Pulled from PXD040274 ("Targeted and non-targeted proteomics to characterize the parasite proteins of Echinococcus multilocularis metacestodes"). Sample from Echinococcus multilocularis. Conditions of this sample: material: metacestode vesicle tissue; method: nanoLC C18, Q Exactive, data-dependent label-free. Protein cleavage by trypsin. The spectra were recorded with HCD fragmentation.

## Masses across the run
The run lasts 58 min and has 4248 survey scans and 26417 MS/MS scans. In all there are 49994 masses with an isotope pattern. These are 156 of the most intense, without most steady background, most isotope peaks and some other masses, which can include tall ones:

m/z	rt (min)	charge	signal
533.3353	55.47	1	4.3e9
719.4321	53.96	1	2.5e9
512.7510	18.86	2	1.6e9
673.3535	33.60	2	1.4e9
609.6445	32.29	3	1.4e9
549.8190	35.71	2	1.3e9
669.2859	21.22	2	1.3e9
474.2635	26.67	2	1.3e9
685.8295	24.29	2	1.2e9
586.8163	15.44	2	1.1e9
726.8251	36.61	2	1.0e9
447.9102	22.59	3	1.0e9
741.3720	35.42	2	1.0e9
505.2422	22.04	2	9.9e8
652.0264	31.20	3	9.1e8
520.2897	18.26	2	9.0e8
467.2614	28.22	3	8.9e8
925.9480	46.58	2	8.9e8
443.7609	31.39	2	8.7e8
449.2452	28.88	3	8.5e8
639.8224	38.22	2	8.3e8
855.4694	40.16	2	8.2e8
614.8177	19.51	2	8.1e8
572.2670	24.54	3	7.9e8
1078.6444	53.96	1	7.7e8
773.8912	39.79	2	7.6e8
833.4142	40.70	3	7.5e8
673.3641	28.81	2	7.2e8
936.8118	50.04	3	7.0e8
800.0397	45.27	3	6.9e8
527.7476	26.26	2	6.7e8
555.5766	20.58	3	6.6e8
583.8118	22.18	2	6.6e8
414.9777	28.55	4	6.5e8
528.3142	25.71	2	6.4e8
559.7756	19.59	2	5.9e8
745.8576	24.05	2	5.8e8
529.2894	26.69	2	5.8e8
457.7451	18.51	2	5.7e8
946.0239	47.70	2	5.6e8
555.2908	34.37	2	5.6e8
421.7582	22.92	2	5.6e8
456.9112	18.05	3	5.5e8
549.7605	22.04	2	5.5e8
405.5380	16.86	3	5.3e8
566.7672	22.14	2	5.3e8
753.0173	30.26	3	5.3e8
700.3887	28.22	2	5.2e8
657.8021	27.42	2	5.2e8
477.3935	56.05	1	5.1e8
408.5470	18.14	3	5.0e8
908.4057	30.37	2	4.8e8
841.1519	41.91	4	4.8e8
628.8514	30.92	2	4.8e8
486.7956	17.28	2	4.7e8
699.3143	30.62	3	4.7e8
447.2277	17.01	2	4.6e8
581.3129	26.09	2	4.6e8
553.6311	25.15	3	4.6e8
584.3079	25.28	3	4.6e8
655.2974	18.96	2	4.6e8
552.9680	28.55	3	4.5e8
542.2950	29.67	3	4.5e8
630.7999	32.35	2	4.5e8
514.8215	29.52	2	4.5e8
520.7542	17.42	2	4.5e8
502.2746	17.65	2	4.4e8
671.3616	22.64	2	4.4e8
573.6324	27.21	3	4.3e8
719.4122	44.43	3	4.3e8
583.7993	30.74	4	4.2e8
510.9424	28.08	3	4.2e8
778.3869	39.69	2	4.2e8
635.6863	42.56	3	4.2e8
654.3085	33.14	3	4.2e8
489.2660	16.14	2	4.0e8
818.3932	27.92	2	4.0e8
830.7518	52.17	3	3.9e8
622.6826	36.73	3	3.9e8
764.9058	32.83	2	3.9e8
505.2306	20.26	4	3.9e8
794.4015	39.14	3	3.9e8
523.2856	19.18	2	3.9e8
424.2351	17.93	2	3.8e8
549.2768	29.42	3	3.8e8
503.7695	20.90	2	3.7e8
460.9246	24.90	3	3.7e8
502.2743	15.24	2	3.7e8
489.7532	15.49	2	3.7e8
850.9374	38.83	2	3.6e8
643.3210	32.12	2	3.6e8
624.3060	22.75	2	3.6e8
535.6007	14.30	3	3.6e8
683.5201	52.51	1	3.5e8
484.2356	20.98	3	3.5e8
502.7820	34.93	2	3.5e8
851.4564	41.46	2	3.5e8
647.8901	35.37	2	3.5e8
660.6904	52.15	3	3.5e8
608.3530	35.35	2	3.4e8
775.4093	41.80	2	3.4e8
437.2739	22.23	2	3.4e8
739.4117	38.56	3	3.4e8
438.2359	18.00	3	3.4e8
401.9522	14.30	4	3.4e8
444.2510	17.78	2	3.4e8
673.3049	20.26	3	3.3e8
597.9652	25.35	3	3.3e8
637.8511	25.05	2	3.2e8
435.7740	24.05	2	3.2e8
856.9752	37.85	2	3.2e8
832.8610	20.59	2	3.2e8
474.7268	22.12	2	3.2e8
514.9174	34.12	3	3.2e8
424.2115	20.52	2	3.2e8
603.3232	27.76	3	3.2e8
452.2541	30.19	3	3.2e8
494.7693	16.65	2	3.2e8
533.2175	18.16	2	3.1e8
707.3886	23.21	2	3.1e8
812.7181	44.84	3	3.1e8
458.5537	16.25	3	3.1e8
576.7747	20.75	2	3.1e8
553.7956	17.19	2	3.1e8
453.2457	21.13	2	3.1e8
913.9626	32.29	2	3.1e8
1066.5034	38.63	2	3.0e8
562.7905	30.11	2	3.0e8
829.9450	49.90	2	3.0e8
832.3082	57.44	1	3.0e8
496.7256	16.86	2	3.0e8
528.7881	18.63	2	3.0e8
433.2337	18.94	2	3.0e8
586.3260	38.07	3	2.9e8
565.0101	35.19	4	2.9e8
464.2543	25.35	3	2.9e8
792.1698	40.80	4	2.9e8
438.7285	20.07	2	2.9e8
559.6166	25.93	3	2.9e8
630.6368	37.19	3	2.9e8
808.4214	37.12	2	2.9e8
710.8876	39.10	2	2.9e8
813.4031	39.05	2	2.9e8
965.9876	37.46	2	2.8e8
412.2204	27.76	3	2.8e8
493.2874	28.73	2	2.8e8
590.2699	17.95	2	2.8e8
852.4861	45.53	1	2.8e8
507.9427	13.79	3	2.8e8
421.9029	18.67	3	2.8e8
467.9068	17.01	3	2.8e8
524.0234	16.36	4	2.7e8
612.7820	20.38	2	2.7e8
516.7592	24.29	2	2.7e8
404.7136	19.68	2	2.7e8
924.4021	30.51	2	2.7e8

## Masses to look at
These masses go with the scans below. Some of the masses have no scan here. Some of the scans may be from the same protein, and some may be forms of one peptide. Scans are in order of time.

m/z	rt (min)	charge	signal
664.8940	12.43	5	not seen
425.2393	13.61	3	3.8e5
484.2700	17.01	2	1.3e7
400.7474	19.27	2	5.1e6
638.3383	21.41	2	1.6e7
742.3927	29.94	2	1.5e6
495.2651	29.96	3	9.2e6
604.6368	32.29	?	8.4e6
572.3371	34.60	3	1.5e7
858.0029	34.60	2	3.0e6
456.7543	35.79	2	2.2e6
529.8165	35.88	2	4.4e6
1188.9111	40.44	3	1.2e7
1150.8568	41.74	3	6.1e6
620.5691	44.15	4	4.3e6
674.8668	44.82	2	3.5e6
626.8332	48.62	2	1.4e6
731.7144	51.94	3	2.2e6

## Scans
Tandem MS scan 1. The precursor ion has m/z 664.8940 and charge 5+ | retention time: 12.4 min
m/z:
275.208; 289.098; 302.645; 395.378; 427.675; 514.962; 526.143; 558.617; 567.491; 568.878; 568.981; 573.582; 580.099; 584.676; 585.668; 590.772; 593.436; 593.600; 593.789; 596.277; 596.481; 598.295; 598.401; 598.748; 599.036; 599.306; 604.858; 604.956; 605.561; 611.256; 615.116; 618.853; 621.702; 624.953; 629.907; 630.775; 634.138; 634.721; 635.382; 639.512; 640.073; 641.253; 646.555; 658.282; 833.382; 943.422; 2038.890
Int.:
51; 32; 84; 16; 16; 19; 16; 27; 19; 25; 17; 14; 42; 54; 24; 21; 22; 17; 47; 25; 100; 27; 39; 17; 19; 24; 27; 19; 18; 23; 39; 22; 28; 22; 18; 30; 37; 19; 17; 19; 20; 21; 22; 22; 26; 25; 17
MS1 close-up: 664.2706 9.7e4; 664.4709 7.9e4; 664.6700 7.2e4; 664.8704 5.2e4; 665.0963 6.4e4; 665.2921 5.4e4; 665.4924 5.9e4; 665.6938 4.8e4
Top hit: no confident match

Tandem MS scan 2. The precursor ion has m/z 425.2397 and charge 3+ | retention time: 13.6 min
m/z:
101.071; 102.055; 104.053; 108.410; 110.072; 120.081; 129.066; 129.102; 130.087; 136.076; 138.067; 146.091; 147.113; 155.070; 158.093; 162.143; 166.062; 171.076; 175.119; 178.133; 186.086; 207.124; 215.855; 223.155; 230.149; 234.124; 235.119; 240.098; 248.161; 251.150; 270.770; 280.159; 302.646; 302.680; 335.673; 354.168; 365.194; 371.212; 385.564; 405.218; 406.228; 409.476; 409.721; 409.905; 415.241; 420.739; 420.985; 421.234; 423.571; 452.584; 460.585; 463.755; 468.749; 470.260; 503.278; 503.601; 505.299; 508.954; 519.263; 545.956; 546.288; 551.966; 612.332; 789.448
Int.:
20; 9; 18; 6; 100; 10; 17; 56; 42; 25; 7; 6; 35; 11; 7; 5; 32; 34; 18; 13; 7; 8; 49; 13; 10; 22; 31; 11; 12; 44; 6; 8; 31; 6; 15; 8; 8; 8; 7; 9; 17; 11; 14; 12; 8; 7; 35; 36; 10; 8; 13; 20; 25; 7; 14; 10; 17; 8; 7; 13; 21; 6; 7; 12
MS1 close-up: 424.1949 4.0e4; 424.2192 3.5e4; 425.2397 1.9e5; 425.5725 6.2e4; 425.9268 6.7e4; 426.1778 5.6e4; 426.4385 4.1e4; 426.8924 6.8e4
Top hit: LHPHGQVVSATK, probability 99%
Source protein: Glycosyl transferase family 8 (EmuJ_000768900, A0A068YD30)
Fragment ions: 101.07 = imm Q; 110.07 = imm H; 129.10 = y1-H2O+; 130.09 = y1-NH3+; 147.11 = y1+; 223.16 = a2+; 230.15 = y2-H2O+; 248.16 = y2+; 251.15 = b2+; 335.67 = b6++; 406.23 = y4+; 463.76 = y9++; 503.28 = y10-H2O++; 505.30 = y5+; 789.45 = y8+

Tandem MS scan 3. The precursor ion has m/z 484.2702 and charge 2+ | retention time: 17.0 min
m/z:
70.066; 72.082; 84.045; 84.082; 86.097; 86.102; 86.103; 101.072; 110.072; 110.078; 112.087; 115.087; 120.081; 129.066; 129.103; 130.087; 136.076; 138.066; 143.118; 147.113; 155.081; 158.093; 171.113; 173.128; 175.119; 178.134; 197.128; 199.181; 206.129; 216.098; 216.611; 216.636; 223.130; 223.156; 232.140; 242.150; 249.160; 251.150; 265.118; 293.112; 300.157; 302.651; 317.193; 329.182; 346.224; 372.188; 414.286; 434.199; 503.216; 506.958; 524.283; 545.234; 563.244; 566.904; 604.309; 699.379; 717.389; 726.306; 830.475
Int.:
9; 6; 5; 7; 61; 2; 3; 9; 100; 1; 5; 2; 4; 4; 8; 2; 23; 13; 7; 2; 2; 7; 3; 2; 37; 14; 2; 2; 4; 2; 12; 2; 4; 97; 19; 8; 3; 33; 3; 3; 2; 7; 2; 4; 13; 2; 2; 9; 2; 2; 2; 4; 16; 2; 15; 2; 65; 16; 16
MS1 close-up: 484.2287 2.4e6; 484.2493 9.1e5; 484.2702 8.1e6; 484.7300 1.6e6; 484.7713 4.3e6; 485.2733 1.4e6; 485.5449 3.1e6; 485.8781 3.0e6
Top hit: HILSQVDR, probability 80%
Source protein: Glycosyl transferase family 8 (EmuJ_000768900, A0A068YD30), if the peptide is right
Fragment ions: 72.08 = imm V; 84.05 = imm Q-NH3; 86.10 = imm L/I; 101.07 = imm Q; 110.07 = imm H; 112.09 = imm R-NH3; 158.09 = y1-NH3+; 175.12 = y1+; 216.10 = int. SQ; 223.16 = a2+; 251.15 = b2+; 329.18 = int. LSQ; 346.22 = b3-H2O+; 372.19 = y3-NH3+; 604.31 = y5+; 699.38 = y6-H2O+; 717.39 = y6+; 830.48 = y7+

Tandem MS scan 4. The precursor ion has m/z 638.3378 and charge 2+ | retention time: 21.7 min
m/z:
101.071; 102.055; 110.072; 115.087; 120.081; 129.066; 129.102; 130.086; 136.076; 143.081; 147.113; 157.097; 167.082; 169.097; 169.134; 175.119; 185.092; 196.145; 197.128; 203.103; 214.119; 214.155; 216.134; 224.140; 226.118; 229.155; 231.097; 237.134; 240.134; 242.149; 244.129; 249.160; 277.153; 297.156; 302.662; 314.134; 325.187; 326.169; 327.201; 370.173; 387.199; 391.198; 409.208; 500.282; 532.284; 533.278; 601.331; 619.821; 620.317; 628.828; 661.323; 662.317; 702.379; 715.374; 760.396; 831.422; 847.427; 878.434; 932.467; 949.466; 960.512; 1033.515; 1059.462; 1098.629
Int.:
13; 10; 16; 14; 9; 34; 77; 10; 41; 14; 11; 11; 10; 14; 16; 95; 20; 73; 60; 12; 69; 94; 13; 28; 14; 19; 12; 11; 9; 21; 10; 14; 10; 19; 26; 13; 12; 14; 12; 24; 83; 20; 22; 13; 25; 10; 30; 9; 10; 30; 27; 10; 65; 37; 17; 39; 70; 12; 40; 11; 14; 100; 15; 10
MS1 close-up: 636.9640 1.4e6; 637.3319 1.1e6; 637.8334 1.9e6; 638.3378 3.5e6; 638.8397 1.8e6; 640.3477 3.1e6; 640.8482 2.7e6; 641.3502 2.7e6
Top hit: VNIAYPANGTQK, probability 90%
Source protein: 40S ribosomal protein S6 (EmuJ_000877900, A0A068YG06)
Fragment ions: 101.07 = imm Q; 129.10 = y1-H2O+; 130.09 = y1-NH3+; 136.08 = imm Y; 147.11 = y1+; 214.12 = b2+; 327.20 = b3+; 715.37 = y7+; 878.43 = y8+; 949.47 = y9+
Apparently also in the isolation window: QITTETTIPDR (2+, m/z 637.83): 175.12 = y1+; 242.15 = b2+; 387.20 = y3+; 500.28 = y4+; 601.33 = y5+; 702.38 = y6+; 831.42 = y7+; 932.47 = y8+; 1033.52 = y9+

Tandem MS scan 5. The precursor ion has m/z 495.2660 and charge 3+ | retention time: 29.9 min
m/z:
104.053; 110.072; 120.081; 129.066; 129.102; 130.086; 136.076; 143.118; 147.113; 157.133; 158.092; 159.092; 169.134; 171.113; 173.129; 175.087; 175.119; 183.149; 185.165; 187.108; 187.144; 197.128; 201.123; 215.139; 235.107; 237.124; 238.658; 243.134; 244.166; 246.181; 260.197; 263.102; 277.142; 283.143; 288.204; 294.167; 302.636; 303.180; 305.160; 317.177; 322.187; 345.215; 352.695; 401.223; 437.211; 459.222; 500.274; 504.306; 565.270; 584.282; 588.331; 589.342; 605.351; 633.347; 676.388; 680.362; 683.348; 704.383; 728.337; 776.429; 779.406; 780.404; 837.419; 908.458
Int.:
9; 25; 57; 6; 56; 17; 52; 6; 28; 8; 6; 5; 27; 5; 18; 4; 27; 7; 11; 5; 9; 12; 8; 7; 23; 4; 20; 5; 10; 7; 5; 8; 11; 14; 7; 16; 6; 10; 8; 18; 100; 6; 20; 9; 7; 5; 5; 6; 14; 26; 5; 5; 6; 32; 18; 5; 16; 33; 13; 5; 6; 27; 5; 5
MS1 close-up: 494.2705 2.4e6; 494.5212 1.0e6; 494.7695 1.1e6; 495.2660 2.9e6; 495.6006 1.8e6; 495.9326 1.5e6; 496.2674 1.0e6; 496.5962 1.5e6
Top hit: HRPIEAPVFDFR, probability 99%
Source protein: Glycosyl transferase family 8 (EmuJ_000768900, A0A068YD30)
Fragment ions: 110.07 = imm H; 120.08 = imm F; 158.09 = y1-NH3+; 169.13 = int. PV-CO; 175.12 = y1+; 187.11 = b3-H2O++; 197.13 = int. PV; 215.14 = int. IE-CO; 235.11 = int. FD-CO; 243.13 = int. IE; 263.10 = int. FD; 277.14 = b2-NH3+; 294.17 = b2+; 305.16 = y2-NH3+; 317.18 = b5++; 322.19 = y2+; 352.70 = b6++; 401.22 = b7++; 437.21 = y3+; 459.22 = int. PVFD; 504.31 = b4+; 584.28 = y4+; 605.35 = a5+; 633.35 = b5+; 676.39 = a6+; 683.35 = y5+; 704.38 = b6+; 780.40 = y6+

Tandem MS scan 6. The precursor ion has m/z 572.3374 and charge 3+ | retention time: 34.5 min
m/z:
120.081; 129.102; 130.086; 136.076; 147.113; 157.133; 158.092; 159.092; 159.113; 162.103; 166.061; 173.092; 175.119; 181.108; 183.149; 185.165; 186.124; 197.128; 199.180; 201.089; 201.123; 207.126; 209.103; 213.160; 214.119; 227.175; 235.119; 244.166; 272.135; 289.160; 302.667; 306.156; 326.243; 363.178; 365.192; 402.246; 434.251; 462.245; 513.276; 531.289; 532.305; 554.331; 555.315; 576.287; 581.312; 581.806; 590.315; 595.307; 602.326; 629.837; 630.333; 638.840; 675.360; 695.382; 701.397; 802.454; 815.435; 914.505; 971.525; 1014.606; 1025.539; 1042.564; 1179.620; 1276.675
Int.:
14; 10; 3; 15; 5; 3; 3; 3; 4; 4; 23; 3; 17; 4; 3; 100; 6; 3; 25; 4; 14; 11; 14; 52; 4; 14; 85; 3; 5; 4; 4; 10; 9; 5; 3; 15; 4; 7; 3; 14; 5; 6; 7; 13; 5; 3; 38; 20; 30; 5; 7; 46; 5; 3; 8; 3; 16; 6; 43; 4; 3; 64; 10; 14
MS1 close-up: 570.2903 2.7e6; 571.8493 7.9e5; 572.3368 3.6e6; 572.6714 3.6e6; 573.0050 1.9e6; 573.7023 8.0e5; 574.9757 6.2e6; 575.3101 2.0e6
Top hit: VLLIPHAGVNVAELNR, probability 99%
Source protein: Glycosyl transferase family 8 (EmuJ_000768900, A0A068YD30)
Fragment ions: 158.09 = y1-NH3+; 173.09 = int. AE-CO; 175.12 = y1+; 181.11 = int. HA-CO; 185.17 = a2+; 186.12 = int. VN-CO; 199.18 = int. LL-CO; 201.09 = int. AE; 209.10 = int. HA; 213.16 = b2+; 214.12 = int. VN; 227.18 = int. LL; 235.12 = int. PH; 272.14 = y2-NH3+; 289.16 = y2+; 306.16 = int. PHA; 326.24 = b3+; 363.18 = int. PHAG; 365.19 = int. HAGV; 402.25 = y3+; 462.25 = int. PHAGV; 513.28 = y4-H2O+; 531.29 = y4+; 576.29 = int. PHAGVN; 581.31 = y11-H2O++; 581.81 = y11-NH3++; 590.32 = y11++; 602.33 = y5+; 629.84 = y12-H2O++; 630.33 = y12-NH3++; 638.84 = y12++; 695.38 = y13++; 701.40 = y6+; 815.44 = y7+; 914.51 = y8+; 971.53 = y9+; 1014.61 = b10+; 1025.54 = y10-NH3+; 1042.56 = y10+; 1179.62 = y11+; 1276.68 = y12+

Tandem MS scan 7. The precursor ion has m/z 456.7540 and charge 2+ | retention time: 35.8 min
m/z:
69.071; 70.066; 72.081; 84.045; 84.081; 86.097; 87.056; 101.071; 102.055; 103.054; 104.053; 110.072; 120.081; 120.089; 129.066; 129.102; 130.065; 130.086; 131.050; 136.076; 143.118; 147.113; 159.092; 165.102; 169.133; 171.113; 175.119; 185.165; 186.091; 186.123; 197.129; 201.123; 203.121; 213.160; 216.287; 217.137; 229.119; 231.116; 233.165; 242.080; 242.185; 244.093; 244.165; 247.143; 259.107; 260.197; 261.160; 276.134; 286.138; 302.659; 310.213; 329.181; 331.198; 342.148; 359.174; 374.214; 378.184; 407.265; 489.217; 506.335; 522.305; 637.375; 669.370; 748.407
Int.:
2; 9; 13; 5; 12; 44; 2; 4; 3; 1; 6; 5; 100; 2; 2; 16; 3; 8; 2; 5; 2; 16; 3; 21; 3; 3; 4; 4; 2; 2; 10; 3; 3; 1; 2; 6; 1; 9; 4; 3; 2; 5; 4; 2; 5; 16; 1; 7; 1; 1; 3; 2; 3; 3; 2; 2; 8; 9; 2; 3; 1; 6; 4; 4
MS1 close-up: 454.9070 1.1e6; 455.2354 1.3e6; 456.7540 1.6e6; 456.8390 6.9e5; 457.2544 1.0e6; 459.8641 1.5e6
Top hit: FQMVFLK, probability 99%
Source protein: Glycosyl transferase family 8 (EmuJ_000768900, A0A068YD30)
Fragment ions: 72.08 = imm V; 84.05 = imm Q-NH3; 84.08 = imm K-NH3; 86.10 = imm L/I; 101.07 = imm Q; 104.05 = imm M; 120.08 = imm F; 129.10 = y1-H2O+; 130.09 = y1-NH3+; 147.11 = y1+; 203.12 = int. MV-CO; 231.12 = int. MV; 233.17 = int. FL-CO; 242.19 = y2-H2O+; 247.14 = int. VF; 259.11 = b2-NH3+; 260.20 = y2+; 261.16 = int. FL; 276.13 = b2+; 359.17 = int. QMV; 378.18 = int. MVF; 407.27 = y3+; 489.22 = b4-NH3+; 506.34 = y4+; 637.38 = y5+; 748.41 = y6-NH3+

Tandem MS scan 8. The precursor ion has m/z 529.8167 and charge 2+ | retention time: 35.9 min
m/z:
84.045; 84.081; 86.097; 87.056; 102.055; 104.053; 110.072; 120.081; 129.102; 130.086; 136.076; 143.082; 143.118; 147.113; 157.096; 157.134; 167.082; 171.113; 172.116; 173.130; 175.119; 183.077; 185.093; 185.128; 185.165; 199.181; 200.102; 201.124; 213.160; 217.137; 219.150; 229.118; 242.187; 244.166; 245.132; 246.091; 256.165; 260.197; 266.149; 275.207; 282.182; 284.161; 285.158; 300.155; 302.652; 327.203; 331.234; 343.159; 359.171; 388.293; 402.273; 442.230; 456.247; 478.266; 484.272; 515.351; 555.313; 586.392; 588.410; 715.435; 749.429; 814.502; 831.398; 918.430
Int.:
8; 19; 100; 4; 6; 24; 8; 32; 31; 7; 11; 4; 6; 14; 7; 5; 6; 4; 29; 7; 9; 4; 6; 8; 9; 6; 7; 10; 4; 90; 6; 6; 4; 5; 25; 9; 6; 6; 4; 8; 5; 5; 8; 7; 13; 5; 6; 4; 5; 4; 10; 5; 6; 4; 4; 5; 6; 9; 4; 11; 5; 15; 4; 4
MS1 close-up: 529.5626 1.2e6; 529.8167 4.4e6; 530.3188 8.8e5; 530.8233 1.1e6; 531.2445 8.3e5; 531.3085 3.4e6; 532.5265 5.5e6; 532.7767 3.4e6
Top hit: MIVEAIAALK, probability 99%
Source protein: Histone H1 delta (EmuJ_000906000, A0A068YGE6)
Fragment ions: 84.05 = imm E-H2O; 84.08 = imm K-NH3; 86.10 = imm L/I; 102.06 = imm E; 104.05 = imm M; 129.10 = y1-H2O+; 130.09 = y1-NH3+; 143.08 = int. AA; 147.11 = y1+; 157.13 = int. AI-CO; 185.13 = int. AI; 185.17 = int. IV-CO; 201.12 = int. VE-CO; 213.16 = int. IV; 217.14 = a2+; 229.12 = int. VE; 242.19 = y2-H2O+; 245.13 = b2+; 256.17 = int. AIA; 260.20 = y2+; 300.16 = int. VEA; 327.20 = int. AIAA; 331.23 = y3+; 402.27 = y4+; 515.35 = y5+; 586.39 = y6+; 715.44 = y7+; 814.50 = y8+

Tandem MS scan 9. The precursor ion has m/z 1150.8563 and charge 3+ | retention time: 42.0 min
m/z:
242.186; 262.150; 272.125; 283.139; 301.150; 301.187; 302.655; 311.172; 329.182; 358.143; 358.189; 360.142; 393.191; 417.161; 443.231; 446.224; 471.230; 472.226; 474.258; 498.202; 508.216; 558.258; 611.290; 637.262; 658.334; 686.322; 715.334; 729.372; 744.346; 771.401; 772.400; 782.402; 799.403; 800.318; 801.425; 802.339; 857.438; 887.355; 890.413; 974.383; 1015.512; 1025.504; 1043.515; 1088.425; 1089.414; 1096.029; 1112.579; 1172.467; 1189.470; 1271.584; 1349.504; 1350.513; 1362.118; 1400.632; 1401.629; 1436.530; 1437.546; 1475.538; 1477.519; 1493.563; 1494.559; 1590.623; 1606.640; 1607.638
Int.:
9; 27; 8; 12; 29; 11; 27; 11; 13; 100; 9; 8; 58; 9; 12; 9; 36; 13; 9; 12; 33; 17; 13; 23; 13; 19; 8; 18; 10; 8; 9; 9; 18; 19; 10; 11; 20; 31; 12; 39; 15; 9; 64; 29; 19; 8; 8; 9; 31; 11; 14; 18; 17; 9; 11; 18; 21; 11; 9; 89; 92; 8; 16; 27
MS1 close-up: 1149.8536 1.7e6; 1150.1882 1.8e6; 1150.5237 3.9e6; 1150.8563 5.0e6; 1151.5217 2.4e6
Top hit: unidentified

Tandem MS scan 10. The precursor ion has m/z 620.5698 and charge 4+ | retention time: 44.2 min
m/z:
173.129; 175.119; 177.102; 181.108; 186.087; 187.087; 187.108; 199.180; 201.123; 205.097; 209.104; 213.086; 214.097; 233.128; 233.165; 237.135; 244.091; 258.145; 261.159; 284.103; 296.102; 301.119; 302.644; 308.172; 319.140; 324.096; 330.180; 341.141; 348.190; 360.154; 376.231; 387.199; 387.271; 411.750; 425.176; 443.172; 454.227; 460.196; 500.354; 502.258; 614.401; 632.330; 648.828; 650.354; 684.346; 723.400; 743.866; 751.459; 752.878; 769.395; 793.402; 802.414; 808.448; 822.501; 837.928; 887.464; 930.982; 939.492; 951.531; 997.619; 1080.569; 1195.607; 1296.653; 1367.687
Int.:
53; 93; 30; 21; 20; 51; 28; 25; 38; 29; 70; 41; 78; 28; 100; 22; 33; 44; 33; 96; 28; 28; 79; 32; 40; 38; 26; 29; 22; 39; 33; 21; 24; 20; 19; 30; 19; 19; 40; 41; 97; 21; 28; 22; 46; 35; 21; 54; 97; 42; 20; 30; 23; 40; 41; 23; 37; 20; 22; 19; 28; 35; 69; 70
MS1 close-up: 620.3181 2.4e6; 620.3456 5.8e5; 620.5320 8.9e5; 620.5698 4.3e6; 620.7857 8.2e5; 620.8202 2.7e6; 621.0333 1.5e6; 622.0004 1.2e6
Top hit: WNGFISVAVHATDEEAHNLLVR as its M+1 isotope, probability 98%
Source protein: Glycosyl transferase family 8 (EmuJ_000768900, A0A068YD30)
Fragment ions: 173.13 = int. IS-CO; 175.12 = y1+; 177.10 = int. GF-CO; 181.11 = int. HA-CO; 187.11 = int. SV; 201.12 = int. IS; 205.10 = int. GF; 209.10 = int. HA; 233.17 = int. FI-CO; 237.14 = int. VH; 258.15 = int. SVA; 261.16 = int. FI; 284.10 = b2-NH3+; 308.17 = int. AVH; 319.14 = int. NGF; 330.18 = int. FIS-H2O; 348.19 = int. FIS; 376.23 = y6++; 387.27 = y3+; 411.75 = y7++; 425.18 = int. HATD; 500.35 = y4+; 502.26 = y13+++; 614.40 = y5+; 648.83 = y11++; 684.35 = y12++; 743.87 = y13-H2O++; 751.46 = y6+; 752.88 = y13++; 793.40 = y14-H2O++; 802.41 = y14++; 822.50 = y7+; 837.93 = y15++; 887.46 = y16++; 930.98 = y17++; 951.53 = y8+; 1080.57 = y9+; 1195.61 = y10+; 1296.65 = y11+; 1367.69 = y12+

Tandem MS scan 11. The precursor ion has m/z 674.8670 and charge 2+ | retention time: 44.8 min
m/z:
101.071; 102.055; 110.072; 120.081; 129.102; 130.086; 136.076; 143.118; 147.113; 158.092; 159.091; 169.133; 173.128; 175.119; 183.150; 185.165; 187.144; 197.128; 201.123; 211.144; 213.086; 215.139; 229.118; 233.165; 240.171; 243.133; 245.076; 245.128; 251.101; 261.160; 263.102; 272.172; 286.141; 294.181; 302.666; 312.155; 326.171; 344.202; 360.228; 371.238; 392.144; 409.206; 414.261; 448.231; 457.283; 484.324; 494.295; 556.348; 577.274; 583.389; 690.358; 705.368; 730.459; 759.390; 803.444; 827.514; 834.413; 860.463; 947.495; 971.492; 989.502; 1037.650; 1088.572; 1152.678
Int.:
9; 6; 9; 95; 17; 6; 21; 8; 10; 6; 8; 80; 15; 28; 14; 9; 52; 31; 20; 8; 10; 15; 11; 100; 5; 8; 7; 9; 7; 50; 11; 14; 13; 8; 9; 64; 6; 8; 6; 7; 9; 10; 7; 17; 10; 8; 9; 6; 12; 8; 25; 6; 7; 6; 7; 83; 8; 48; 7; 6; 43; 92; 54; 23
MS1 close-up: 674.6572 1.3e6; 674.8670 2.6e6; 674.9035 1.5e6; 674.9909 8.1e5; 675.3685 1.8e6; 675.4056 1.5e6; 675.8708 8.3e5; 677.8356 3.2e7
Top hit: FIVEGILESWR, probability 99%
Source protein: Glycosyl transferase family 8 (EmuJ_000768900, A0A068YD30)
Fragment ions: 102.06 = imm E; 120.08 = imm F; 158.09 = y1-NH3+; 159.09 = imm W; 175.12 = y1+; 233.17 = a2+; 261.16 = b2+; 286.14 = int. VEG; 360.23 = b3+; 448.23 = y3+; 577.27 = y4+; 690.36 = y5+; 803.44 = y6+; 860.46 = y7+; 971.49 = y8-H2O+; 989.50 = y8+; 1088.57 = y9+

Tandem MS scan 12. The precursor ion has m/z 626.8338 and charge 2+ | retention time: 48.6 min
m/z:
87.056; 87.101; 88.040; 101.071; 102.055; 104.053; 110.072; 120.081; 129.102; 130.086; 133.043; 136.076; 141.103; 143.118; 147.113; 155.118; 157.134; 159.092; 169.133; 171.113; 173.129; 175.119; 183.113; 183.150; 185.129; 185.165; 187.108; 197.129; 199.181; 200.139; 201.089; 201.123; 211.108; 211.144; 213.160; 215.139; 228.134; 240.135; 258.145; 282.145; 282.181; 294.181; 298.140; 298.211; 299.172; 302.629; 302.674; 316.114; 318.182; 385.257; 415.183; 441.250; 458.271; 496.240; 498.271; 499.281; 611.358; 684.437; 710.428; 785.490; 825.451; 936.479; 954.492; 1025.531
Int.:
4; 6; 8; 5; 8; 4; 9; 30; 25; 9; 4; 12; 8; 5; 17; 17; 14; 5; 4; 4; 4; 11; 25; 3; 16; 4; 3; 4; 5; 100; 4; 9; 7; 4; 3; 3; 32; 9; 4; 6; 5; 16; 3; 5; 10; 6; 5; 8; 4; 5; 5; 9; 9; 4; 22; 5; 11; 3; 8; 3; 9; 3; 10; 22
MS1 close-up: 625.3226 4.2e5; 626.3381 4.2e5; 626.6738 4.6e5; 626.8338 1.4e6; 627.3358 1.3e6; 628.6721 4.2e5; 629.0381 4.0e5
Top hit: NLAEDVLGFFK, probability 99%
Source protein: NADPH dependent diflavin oxidoreductase 1 (EmuJ_001003200, A0A068YC12)
Fragment ions: 87.06 = a1+; 88.04 = imm D; 102.06 = imm E; 120.08 = imm F; 129.10 = y1-H2O+; 130.09 = y1-NH3+; 143.12 = int. LG-CO; 147.11 = y1+; 157.13 = int. LA-CO; 171.11 = int. LG; 185.13 = int. LA; 185.17 = int. VL-CO; 200.14 = a2+; 201.09 = int. AE; 211.11 = b2-NH3+; 213.16 = int. VL; 228.13 = b2+; 282.15 = b3-NH3+; 294.18 = y2+; 299.17 = b3+; 316.11 = int. AED; 318.18 = int. LGF; 415.18 = int. AEDV; 441.25 = y3+; 498.27 = y4+; 611.36 = y5+; 710.43 = y6+; 825.45 = y7+; 936.48 = y8-H2O+; 954.49 = y8+; 1025.53 = y9+

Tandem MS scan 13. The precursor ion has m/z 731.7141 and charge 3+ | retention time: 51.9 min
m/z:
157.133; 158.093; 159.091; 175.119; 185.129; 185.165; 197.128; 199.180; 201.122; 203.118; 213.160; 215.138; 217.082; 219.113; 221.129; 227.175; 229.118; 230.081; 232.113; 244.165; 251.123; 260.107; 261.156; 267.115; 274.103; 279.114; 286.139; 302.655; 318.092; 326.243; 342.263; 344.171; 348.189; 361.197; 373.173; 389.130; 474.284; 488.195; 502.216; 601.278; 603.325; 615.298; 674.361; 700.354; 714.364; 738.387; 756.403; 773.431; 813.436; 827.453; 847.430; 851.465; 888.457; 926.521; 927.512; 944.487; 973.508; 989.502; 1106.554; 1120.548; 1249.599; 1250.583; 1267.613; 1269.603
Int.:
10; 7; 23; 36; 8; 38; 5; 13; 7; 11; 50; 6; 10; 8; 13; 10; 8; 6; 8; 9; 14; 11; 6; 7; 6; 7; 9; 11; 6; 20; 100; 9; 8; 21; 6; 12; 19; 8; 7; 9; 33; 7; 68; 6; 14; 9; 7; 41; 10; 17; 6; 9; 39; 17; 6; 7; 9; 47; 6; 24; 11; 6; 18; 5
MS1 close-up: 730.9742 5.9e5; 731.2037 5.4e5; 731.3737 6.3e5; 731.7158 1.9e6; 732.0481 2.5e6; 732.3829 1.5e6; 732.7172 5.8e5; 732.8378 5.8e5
Top hit: VLLLDSDAVFMTDVAELWR, probability 99%
Source protein: Glycosyl transferase family 8 (EmuJ_000768900, A0A068YD30)
Fragment ions: 158.09 = y1-NH3+; 159.09 = imm W; 175.12 = y1+; 185.17 = a2+; 199.18 = int. LL-CO; 201.12 = int. LD-CO; 213.16 = b2+; 217.08 = int. TD; 227.18 = int. LL; 229.12 = int. LD; 251.12 = int. FM-CO; 274.10 = int. SDA; 279.11 = int. FM; 286.14 = int. DAV; 318.09 = int. DSD; 326.24 = b3+; 344.17 = y2-NH3+; 361.20 = y2+; 373.17 = int. SDAV; 389.13 = int. DSDA; 474.28 = y3+; 603.33 = y4+; 674.36 = y5+; 773.43 = y6+; 827.45 = b8+; 888.46 = y7+; 926.52 = b9+; 989.50 = y8+; 1120.55 = y9+; 1249.60 = y10-H2O+; 1250.58 = y10-NH3+; 1267.61 = y10+

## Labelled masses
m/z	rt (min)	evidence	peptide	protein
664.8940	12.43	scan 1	unlabelled	-
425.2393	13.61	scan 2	LHPHGQVVSATK	Glycosyl transferase family 8 (A0A068YD30)
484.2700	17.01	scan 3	HILSQVDR (uncertain)	Glycosyl transferase family 8 (A0A068YD30), if the peptide is right
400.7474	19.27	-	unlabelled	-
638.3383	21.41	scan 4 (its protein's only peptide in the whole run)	VNIAYPANGTQK	40S ribosomal protein S6 (A0A068YG06) (rests on one peptide)
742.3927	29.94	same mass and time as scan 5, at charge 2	HRPIEAPVFDFR	Glycosyl transferase family 8 (A0A068YD30)
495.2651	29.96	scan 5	HRPIEAPVFDFR	Glycosyl transferase family 8 (A0A068YD30)
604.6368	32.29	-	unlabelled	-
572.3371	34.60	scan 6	VLLIPHAGVNVAELNR	Glycosyl transferase family 8 (A0A068YD30)
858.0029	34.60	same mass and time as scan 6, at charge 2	VLLIPHAGVNVAELNR	Glycosyl transferase family 8 (A0A068YD30)
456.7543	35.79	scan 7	FQMVFLK	Glycosyl transferase family 8 (A0A068YD30)
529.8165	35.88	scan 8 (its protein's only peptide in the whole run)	MIVEAIAALK	Histone H1 delta (A0A068YGE6) (rests on one peptide)
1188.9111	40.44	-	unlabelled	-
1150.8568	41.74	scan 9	unlabelled	-
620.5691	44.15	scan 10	WNGFISVAVHATDEEAHNLLVR as its M+1 isotope	Glycosyl transferase family 8 (A0A068YD30)
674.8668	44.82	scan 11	FIVEGILESWR	Glycosyl transferase family 8 (A0A068YD30)
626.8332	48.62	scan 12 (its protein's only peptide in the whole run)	NLAEDVLGFFK	NADPH dependent diflavin oxidoreductase 1 (A0A068YC12) (rests on one peptide)
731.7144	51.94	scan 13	VLLLDSDAVFMTDVAELWR	Glycosyl transferase family 8 (A0A068YD30)

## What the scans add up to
- Scans 2, 5, 6, 7, 10, 11 and 13: 7 peptides of Glycosyl transferase family 8 (EmuJ_000768900, A0A068YD30). These scans cover residues 44-50, 79-89, 137-155, 331-342, 348-359, 426-447 and 490-505 of its 591 residues. Scan 3 may belong here too.